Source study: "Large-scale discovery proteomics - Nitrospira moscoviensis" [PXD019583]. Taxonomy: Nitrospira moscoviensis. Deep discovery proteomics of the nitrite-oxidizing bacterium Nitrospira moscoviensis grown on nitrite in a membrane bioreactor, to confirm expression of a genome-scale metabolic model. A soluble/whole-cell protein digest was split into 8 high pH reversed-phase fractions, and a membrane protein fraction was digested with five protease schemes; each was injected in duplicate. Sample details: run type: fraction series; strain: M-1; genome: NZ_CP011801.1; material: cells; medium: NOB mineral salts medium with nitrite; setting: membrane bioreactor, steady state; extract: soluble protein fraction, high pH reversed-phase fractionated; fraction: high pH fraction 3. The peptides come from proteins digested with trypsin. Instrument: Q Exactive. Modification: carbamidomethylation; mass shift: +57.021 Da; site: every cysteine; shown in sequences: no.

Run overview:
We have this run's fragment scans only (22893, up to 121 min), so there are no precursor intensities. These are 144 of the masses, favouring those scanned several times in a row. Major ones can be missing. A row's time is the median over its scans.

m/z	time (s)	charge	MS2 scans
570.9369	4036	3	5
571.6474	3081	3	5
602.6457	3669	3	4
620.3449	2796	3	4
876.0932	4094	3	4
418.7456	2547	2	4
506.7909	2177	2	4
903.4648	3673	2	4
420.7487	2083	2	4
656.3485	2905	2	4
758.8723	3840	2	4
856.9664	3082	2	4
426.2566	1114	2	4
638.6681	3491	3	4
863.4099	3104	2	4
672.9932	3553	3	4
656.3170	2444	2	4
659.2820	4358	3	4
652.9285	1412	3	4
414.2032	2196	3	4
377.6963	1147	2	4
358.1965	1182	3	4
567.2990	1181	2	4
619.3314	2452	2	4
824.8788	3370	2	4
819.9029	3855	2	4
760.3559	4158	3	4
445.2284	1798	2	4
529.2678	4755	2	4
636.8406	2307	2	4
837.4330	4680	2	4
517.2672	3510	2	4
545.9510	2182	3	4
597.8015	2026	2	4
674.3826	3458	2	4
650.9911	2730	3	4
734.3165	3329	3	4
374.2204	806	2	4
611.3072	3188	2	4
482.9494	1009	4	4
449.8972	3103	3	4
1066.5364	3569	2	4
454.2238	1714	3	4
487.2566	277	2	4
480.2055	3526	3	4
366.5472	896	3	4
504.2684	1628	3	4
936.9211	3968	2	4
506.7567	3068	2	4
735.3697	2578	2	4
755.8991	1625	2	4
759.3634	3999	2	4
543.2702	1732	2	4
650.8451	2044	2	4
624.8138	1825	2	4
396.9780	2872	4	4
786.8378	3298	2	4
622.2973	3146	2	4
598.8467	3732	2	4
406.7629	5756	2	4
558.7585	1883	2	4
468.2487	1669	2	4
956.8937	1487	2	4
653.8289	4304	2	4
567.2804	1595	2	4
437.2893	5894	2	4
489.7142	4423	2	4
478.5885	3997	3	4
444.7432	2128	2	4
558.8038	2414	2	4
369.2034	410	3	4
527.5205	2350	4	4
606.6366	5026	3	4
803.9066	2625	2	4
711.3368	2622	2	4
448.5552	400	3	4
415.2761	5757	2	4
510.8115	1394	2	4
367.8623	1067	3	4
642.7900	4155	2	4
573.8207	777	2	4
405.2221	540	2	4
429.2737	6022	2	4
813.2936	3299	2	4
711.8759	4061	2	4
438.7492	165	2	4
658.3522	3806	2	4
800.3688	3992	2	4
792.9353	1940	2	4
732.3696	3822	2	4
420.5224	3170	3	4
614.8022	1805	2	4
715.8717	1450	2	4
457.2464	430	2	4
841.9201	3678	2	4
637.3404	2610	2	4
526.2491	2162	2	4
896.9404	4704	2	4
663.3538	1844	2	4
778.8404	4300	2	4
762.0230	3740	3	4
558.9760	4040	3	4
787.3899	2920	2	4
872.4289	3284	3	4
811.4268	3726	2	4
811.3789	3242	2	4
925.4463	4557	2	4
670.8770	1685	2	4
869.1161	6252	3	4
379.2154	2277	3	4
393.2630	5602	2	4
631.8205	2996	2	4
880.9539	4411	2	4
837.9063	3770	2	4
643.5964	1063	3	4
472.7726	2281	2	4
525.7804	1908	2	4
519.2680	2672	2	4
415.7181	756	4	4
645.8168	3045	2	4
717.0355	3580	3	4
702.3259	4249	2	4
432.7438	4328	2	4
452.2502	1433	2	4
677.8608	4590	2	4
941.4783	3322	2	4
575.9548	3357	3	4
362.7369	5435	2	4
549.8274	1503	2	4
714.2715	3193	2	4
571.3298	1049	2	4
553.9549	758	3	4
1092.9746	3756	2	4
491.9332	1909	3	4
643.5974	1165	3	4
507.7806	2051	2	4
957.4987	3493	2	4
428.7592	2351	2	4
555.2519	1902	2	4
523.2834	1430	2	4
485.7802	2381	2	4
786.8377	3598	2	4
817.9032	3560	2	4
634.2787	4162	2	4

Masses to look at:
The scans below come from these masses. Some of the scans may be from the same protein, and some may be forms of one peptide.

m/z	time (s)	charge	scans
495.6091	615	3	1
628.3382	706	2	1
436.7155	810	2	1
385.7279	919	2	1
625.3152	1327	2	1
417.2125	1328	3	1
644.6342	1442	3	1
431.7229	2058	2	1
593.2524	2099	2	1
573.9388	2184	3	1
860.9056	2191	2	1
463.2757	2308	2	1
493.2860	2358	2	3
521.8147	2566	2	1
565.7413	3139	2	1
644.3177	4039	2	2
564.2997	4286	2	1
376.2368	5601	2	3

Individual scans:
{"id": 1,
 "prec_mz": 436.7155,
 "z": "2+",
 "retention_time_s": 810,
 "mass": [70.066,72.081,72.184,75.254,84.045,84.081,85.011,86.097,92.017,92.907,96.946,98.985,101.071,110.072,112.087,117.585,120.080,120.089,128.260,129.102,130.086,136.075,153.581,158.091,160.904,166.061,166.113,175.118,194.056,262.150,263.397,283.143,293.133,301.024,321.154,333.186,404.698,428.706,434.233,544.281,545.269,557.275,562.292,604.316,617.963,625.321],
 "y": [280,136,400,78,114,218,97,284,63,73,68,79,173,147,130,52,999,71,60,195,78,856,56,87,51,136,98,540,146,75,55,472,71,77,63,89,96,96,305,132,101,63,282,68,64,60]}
Fragment annotation: 175.118 [y1], 333.186 [y3], 434.233 [y4], 562.292 [y5], 158.091 [y1-NH3], 544.281 [y5-H2O], 545.269 [y5-NH3], 293.133 [b2-H2O], 283.143 [a2], 84.045 [imm. Q-NH3], 101.071 [imm. Q], 112.087 [imm. R-NH3], 120.080 [imm. F], 136.075 [imm. Y]
Candidates:
- FYQTTGR [95%]

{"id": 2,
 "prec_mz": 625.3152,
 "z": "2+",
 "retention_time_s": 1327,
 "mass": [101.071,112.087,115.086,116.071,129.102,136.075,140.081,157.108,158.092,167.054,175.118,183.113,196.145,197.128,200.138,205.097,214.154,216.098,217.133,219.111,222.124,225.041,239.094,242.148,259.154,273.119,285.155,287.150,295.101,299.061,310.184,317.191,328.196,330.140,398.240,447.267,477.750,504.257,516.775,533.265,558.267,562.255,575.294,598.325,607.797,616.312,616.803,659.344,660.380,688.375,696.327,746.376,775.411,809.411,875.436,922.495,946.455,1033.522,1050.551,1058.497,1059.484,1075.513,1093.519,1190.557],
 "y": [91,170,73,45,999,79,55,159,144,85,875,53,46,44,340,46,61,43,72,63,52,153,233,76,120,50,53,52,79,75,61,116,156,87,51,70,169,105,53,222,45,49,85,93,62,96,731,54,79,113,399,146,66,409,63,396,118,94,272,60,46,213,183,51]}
Fragment annotation: 175.118 [y1], 562.255 [y5], 746.376 [y7], 946.455 [y9], 1093.519 [y10], 504.257 [b4], 575.294 [b5], 688.375 [b6], 775.411 [b7], 1075.513 [b10], 157.108 [y1-H2O], 158.092 [y1-NH3], 273.119 [y2-NH3], 330.140 [y3-NH3], 287.150 [b2-NH3], 558.267 [b5-NH3], 1058.497 [b10-NH3], 660.380 [a6], 616.312 [precursor-H2O²⁺], 616.803 [precursor-NH3²⁺], 101.071 [imm. Q], 112.087 [imm. R-NH3]
Candidates:
- RFAEAISQGDR [99%]
Likely interfering peptide: AKQLLYSEAAR/2 at m/z 625.35, with 200.138 [b2], 317.191 [y3], 328.196 [b3], 533.265 [y5], 696.327 [y6], 809.411 [y7], 922.495 [y8], 1050.551 [y9]

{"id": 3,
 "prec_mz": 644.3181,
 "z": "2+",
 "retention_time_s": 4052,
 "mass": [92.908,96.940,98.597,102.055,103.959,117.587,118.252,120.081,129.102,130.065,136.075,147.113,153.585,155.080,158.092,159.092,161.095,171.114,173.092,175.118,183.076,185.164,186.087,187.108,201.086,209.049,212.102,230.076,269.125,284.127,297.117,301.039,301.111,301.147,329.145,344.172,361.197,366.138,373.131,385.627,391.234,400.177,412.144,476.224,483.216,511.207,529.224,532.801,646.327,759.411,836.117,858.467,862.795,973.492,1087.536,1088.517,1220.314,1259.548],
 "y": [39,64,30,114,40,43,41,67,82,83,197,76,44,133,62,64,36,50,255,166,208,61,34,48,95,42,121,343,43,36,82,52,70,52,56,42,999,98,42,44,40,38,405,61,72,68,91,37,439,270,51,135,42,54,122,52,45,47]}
Fragment annotation: 175.118 [y1], 361.197 [y2], 476.224 [y3], 646.327 [y5], 759.411 [y6], 973.492 [y8], 1087.536 [y10], 201.086 [b2], 529.224 [b6], 158.092 [y1-NH3], 344.172 [y2-NH3], 183.076 [b2-H2O], 297.117 [b4-H2O], 412.144 [b5-H2O], 511.207 [b6-H2O], 102.055 [a1], 173.092 [a2], 171.114 [int IG], 186.087 [int AGG], 230.076 [int GGD], 301.111 [int AGGD], 329.145 [int GGDV], 159.092 [imm. W]
Candidates:
- EAGGDVIGIDWR [99%]

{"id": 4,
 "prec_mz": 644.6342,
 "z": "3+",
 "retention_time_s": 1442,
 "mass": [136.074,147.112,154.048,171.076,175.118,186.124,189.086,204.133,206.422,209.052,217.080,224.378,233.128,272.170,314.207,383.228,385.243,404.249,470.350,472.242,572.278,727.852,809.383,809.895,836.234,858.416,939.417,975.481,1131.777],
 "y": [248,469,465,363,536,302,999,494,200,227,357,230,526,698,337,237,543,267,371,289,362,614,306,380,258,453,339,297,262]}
Fragment annotation: no assignments
Candidates: no peptide assigned

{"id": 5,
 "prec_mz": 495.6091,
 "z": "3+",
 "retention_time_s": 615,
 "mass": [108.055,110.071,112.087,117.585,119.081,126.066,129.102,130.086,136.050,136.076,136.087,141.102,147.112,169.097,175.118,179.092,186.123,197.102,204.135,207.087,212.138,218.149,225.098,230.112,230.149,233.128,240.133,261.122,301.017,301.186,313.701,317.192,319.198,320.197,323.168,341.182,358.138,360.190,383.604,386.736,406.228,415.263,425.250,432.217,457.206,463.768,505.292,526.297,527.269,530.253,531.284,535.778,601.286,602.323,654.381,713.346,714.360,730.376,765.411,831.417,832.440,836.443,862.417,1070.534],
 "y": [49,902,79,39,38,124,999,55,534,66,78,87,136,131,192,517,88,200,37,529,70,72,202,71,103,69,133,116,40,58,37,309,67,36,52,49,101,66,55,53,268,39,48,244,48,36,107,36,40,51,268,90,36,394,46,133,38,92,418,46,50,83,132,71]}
Fragment annotation: 175.118 [y1], 317.192 [y3], 432.217 [y4], 531.284 [y5], 602.323 [y6], 730.376 [y7], 831.417 [y8], 1070.534 [y11], 535.778 [y11²⁺], 230.149 [b2], 415.263 [b4], 654.381 [b7], 713.346 [y7-NH3], 527.269 [y11-NH3²⁺], 212.138 [b2-H2O], 240.133 [int PAA], 341.182 [int PAAT], 112.087 [imm. R-NH3]
Candidates:
- TKGKPAATQAVDAAR [99%]

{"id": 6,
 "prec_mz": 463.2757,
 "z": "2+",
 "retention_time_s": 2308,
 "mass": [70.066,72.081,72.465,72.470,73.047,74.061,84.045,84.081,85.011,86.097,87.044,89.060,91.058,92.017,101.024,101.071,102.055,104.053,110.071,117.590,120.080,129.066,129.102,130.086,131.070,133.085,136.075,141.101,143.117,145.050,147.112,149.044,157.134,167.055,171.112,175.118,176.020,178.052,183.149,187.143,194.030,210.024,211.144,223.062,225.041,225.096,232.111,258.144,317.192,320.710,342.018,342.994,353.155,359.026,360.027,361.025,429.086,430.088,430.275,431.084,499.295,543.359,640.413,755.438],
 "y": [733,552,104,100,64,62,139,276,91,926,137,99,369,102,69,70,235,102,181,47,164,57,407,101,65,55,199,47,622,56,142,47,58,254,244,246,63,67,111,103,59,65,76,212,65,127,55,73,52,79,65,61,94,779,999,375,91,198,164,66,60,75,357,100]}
Fragment annotation: 175.118 [y1], 317.192 [y3], 430.275 [y4], 543.359 [y5], 640.413 [y6], 320.710 [y6²⁺], 755.438 [y7], 171.112 [b2], 143.117 [a2], 258.144 [a3], 70.066 [imm. P], 72.081 [imm. V], 86.097 [imm. L/I]
Candidates:
- AVDPLLAAR [99%]

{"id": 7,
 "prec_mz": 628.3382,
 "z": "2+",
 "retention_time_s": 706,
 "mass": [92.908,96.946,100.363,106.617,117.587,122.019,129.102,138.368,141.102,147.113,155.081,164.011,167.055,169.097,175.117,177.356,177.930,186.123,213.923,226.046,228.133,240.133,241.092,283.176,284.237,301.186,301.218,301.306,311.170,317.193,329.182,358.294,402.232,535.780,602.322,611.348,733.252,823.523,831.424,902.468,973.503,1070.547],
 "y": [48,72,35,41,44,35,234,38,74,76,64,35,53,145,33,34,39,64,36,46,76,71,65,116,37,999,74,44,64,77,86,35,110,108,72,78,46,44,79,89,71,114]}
Relative to scan 5, the neutral mass is about 229.14 Da lighter. The peaks in common include that scan's y1, y3, y6, y8, y11 and y11²⁺. Shifted by that mass: scan 5's b4 to 186.123 (b2 here).
Fragment annotation: 175.117 [y1], 317.193 [y3], 602.322 [y6], 831.424 [y8], 902.468 [y9], 973.503 [y10], 1070.547 [y11], 535.780 [y11²⁺], 186.123 [b2], 283.176 [b3], 169.097 [b2-NH3], 240.133 [int PAA]
Candidates:
- GKPAATQAVDAAR [99%]

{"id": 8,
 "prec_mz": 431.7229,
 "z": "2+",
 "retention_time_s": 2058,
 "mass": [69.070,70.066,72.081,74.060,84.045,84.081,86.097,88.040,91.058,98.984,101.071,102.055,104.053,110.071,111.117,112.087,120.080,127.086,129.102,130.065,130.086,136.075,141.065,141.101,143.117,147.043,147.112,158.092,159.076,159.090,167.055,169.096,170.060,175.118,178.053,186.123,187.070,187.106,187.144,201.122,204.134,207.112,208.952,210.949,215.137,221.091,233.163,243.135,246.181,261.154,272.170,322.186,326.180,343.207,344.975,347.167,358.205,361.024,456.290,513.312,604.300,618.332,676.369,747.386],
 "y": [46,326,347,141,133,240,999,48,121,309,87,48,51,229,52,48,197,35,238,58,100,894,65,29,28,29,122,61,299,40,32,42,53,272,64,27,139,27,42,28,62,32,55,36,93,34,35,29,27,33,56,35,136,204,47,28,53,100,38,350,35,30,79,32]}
Fragment annotation: 175.118 [y1], 343.207 [y3], 456.290 [y4], 513.312 [y5], 676.369 [y6], 187.070 [b2], 158.092 [y1-NH3], 326.180 [y3-NH3], 88.040 [a1], 159.076 [a2], 141.101 [int PA-CO], 169.096 [int PA], 221.091 [int YG], 70.066 [imm. P], 86.097 [imm. L/I], 112.087 [imm. R-NH3], 136.075 [imm. Y]
Candidates:
- DAYGLPAR [99%]

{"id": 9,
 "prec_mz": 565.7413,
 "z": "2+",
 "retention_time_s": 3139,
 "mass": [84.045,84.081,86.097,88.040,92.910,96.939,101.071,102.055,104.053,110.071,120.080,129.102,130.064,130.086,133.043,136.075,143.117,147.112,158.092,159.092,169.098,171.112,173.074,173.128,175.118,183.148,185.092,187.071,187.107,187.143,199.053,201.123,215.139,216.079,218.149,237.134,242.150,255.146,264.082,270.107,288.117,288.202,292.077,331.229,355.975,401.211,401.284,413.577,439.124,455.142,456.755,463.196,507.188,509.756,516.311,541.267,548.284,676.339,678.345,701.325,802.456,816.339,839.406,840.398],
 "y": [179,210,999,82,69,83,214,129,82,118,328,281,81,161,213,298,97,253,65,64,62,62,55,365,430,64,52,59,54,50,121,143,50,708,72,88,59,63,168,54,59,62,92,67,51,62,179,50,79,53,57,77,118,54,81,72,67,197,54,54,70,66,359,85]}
Fragment annotation: 175.118 [y1], 288.202 [y2], 401.284 [y3], 516.311 [y4], 676.339 [y5], 839.406 [y6], 292.077 [b2], 455.142 [b3], 158.092 [y1-NH3], 133.043 [a1], 264.082 [a2], 439.124 [int YCD], 86.097 [imm. L/I], 88.040 [imm. D], 104.053 [imm. M], 136.075 [imm. Y]
Candidates:
- CMYCDILR [99%]

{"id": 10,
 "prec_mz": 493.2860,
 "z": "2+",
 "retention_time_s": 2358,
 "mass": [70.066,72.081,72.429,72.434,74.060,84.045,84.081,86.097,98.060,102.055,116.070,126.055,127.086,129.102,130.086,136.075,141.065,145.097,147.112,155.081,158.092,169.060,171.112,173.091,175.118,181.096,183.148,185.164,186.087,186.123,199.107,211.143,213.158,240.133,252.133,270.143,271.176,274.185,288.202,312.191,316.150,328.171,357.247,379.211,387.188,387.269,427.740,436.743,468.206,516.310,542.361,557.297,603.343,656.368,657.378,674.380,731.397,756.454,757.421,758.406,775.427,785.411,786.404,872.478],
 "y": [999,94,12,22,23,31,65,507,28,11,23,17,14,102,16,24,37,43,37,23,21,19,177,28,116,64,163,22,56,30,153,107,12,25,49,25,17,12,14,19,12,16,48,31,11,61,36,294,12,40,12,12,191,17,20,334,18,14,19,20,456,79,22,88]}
Fragment annotation: 175.118 [y1], 288.202 [y2], 387.269 [y3], 516.310 [y4], 603.343 [y5], 674.380 [y6], 775.427 [y7], 872.478 [y8], 436.743 [y8²⁺], 211.143 [b2], 312.191 [b3], 158.092 [y1-NH3], 271.176 [y2-NH3], 656.368 [y6-H2O], 757.421 [y7-H2O], 758.406 [y7-NH3], 379.211 [y7-H2O²⁺], 427.740 [y8-H2O²⁺], 183.148 [a2], 145.097 [int TA-CO], 155.081 [int TA-H2O], 171.112 [int PT-CO], 173.091 [int TA], 181.096 [int PT-H2O], 185.164 [int VI-CO], 199.107 [int PT], 213.158 [int VI], 252.133 [int PTA-H2O], 270.143 [int PTA], 316.150 [int SEV], 387.188 [int ASEV], 70.066 [imm. P], 72.081 [imm. V], 74.060 [imm. T], 84.045 [imm. E-H2O], 86.097 [imm. L/I], 102.055 [imm. E]
Candidates:
- LPTASEVIR [99%]

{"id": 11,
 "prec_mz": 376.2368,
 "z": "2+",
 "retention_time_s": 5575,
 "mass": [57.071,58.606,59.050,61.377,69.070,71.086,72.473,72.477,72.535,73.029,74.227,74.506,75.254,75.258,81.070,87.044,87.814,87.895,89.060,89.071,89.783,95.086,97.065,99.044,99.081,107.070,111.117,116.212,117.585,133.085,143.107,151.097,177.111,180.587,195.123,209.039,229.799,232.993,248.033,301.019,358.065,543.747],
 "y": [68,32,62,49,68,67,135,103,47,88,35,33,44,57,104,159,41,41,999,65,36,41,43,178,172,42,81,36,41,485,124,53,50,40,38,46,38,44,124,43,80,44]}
Fragment annotation: no assignments
Candidates: no confident match

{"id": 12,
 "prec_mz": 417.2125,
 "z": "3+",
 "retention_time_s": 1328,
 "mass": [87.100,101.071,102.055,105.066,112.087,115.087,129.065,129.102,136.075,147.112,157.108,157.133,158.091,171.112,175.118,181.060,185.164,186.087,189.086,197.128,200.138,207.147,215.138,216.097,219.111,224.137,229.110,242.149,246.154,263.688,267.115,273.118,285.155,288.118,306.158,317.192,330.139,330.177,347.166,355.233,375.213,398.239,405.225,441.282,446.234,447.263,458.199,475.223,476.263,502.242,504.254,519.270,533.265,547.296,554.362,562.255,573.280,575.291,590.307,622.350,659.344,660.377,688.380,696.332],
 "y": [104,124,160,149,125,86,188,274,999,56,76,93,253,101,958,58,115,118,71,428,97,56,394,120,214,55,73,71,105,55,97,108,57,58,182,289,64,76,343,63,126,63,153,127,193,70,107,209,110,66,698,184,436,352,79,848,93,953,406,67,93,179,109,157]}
Same neutral mass as scan 2, in a different charge state and at about the same time. Recurring here: that scan's b4, b5, b6, y1 and y5.
Fragment annotation: 175.118 [y1], 347.166 [y3], 475.223 [y4], 562.255 [y5], 375.213 [b3], 504.254 [b4], 575.291 [b5], 688.380 [b6], 157.108 [y1-H2O], 158.091 [y1-NH3], 273.118 [y2-NH3], 330.139 [y3-NH3], 458.199 [y4-NH3], 229.110 [y4-H2O²⁺], 476.263 [a4], 547.296 [a5], 660.377 [a6], 101.071 [imm. Q], 102.055 [imm. E], 112.087 [imm. R-NH3]
Candidates:
- RFAEAISQGDR [99%]
Likely interfering peptide: AKQLLYSEAAR/3 at m/z 417.23, with 200.138 [b2], 246.154 [y2], 317.192 [y3], 441.282 [b4], 446.234 [y4], 533.265 [y5], 554.362 [b5], 696.332 [y6]

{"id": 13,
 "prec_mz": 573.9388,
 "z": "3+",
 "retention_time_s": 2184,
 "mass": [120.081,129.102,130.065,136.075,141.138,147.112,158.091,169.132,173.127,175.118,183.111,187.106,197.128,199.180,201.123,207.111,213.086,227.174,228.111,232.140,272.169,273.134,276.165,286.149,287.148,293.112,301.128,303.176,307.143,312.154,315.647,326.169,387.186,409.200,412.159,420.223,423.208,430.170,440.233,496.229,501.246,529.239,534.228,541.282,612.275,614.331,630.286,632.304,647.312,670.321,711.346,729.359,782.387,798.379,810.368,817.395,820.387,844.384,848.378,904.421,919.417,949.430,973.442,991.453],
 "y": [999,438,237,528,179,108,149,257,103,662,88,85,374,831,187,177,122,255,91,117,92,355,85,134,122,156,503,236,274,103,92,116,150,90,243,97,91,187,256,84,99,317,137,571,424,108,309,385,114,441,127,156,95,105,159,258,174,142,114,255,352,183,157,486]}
Fragment annotation: 175.118 [y1], 303.176 [y2], 440.233 [y3], 541.282 [y4], 670.321 [y5], 817.395 [y6], 409.200 [y6²⁺], 904.421 [y7], 991.453 [y8], 496.229 [y8²⁺], 301.128 [b2], 430.170 [b3], 529.239 [b4], 630.286 [b5], 315.647 [b5²⁺], 729.359 [b6], 158.091 [y1-NH3], 286.149 [y2-NH3], 423.208 [y3-NH3], 973.442 [y8-H2O], 412.159 [b3-H2O], 612.275 [b5-H2O], 711.346 [b6-H2O], 798.379 [b7-H2O], 273.134 [a2], 501.246 [a4], 173.127 [int VT-CO], 183.111 [int VT-H2O], 187.106 [int VS], 201.123 [int VT], 293.112 [int YE], 120.081 [imm. F], 136.075 [imm. Y]
Candidates:
- HYEVTVSSFETHQR [99%]

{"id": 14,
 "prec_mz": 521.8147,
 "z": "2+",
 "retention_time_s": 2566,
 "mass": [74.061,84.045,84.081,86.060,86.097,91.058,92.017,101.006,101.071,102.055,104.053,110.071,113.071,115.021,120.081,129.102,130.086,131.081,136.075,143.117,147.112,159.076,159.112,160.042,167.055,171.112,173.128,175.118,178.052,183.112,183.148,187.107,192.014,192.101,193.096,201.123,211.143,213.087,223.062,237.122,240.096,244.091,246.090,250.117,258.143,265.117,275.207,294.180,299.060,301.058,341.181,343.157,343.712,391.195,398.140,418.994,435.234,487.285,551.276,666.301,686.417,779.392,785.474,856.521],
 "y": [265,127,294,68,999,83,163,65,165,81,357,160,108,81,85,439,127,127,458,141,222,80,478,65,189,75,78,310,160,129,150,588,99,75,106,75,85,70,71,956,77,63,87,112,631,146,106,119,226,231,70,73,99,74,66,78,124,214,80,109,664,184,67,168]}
Fragment annotation: 175.118 [y1], 686.417 [y6], 343.712 [y6²⁺], 856.521 [y8], 187.107 [b2], 258.143 [b3], 159.112 [a2], 74.061 [imm. T], 86.097 [imm. L/I]
Candidates:
- SVAVPTTLVR [90%]

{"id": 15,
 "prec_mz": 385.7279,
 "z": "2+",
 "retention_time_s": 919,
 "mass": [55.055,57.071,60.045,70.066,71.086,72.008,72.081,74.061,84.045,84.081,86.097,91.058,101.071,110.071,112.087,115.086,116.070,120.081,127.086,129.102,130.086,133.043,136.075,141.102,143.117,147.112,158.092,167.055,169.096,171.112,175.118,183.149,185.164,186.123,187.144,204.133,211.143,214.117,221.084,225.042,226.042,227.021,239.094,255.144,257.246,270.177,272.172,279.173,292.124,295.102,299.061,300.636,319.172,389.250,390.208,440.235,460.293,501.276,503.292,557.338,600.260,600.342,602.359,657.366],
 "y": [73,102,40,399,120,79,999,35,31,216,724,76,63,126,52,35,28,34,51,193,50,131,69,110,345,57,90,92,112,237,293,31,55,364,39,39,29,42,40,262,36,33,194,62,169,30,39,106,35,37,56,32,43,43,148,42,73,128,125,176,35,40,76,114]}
Fragment annotation: 175.118 [y1], 272.172 [y2], 501.276 [y4], 600.342 [y5], 657.366 [y6], 171.112 [b2], 270.177 [b3], 158.092 [y1-NH3], 255.144 [y2-NH3], 143.117 [a2], 70.066 [imm. P], 72.081 [imm. V], 74.061 [imm. T], 84.045 [imm. Q-NH3], 86.097 [imm. L/I], 101.071 [imm. Q], 112.087 [imm. R-NH3]
Candidates:
- LGVTQPR [95%]

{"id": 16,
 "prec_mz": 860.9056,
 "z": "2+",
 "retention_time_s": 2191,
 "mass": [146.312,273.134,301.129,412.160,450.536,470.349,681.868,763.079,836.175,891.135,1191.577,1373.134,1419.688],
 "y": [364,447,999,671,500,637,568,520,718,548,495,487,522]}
Fragment annotation: 1191.577 [y10], 1419.688 [y12], 301.129 [b2], 412.160 [b3-H2O], 273.134 [a2]
Candidates:
- HYEVTVSSFETHQR with an M+1 precursor [60%]

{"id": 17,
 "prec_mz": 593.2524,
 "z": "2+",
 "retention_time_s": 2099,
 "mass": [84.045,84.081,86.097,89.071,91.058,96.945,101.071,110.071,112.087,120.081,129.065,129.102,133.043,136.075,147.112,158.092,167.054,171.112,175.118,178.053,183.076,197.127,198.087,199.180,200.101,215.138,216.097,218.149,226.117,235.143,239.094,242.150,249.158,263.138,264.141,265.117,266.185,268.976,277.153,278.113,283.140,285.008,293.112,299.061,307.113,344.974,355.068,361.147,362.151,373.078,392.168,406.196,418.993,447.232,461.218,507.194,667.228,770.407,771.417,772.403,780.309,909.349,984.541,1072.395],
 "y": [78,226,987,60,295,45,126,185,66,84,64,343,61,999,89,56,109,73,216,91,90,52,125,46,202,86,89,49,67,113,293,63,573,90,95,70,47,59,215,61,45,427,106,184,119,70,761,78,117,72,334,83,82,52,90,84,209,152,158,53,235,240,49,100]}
Fragment annotation: 175.118 [y1], 392.168 [y3], 507.194 [y4], 667.228 [y5], 780.309 [y6], 909.349 [y7], 277.153 [b2], 406.196 [b3], 158.092 [y1-NH3], 249.158 [a2], 84.045 [imm. E-H2O], 86.097 [imm. L/I], 112.087 [imm. R-NH3], 133.043 [imm. C(cam)], 136.075 [imm. Y]
Candidates:
- IYEICDGCR [99%]

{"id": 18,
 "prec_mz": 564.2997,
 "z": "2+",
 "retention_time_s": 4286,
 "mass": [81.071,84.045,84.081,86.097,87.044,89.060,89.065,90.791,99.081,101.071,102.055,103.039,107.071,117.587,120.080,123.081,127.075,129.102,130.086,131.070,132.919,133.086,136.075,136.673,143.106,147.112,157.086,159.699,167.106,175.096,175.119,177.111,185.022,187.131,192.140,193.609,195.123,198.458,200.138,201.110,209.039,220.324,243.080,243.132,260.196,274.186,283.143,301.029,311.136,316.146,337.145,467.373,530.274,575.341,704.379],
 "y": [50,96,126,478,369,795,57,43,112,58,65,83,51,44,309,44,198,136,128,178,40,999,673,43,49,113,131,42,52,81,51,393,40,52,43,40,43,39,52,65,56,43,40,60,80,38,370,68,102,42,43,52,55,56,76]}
Fragment annotation: 147.112 [y1], 260.196 [y2], 575.341 [y5], 704.379 [y6], 311.136 [b2], 129.102 [y1-H2O], 130.086 [y1-NH3], 283.143 [a2], 316.146 [int SDL], 84.045 [imm. E-H2O], 84.081 [imm. K-NH3], 86.097 [imm. L/I], 102.055 [imm. E], 120.080 [imm. F], 136.075 [imm. Y]
Candidates:
- YFLESDLLK [98%]

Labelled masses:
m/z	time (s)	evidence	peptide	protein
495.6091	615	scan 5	TKGKPAATQAVDAAR	Uncharacterized protein (A0A0K2GJ39)
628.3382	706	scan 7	GKPAATQAVDAAR	Uncharacterized protein (A0A0K2GJ39)
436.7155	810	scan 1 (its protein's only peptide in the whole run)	FYQTTGR	ABC transporter, permease component, putative Fe3+ transport system (A0A0K2G8R3) (rests on one peptide)
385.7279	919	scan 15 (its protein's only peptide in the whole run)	LGVTQPR	HTH cro/C1-type domain-containing protein (A0A0K2GBW7) (rests on one peptide)
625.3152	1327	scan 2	RFAEAISQGDR	Uncharacterized protein (A0A0K2GJ39)
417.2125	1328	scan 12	RFAEAISQGDR	Uncharacterized protein (A0A0K2GJ39)
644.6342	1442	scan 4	no label	-
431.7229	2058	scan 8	DAYGLPAR	Putative Fe-S oxidoreductase (A0A0K2GIF4)
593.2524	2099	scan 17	IYEICDGCR	Putative Fe-S oxidoreductase (A0A0K2GIF4)
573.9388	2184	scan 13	HYEVTVSSFETHQR	Uncharacterized protein (A0A0K2G7T6)
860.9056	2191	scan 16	HYEVTVSSFETHQR with an M+1 precursor (uncertain)	Uncharacterized protein (A0A0K2G7T6), if the peptide is right
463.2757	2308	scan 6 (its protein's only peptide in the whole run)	AVDPLLAAR	Putative Transcriptional regulator acrR (A0A0K2G8V6) (rests on one peptide)
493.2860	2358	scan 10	LPTASEVIR	Transcriptional regulator, MarR family (A0A0K2GGW6)
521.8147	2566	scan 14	SVAVPTTLVR	Uncharacterized protein (A0A0K2GJ39)
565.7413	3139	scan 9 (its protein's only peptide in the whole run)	CMYCDILR	galT (rests on one peptide)
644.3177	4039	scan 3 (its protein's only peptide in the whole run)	EAGGDVIGIDWR	hemE (rests on one peptide)
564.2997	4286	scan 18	YFLESDLLK	Uncharacterized protein (A0A0K2GJ39)
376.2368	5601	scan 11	no label	-

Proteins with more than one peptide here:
- Scans 2, 5, 7, 12, 14 and 18: 5 peptides of Uncharacterized protein (NITMOv2_4591, A0A0K2GJ39). These scans cover residues 36-61, 178-187 and 538-546 of its 566 residues.
- Scans 8 and 17: 2 peptides of Putative Fe-S oxidoreductase (NITMOv2_4340, A0A0K2GIF4). These scans cover residues 22-30 and 418-425 of its 432 residues.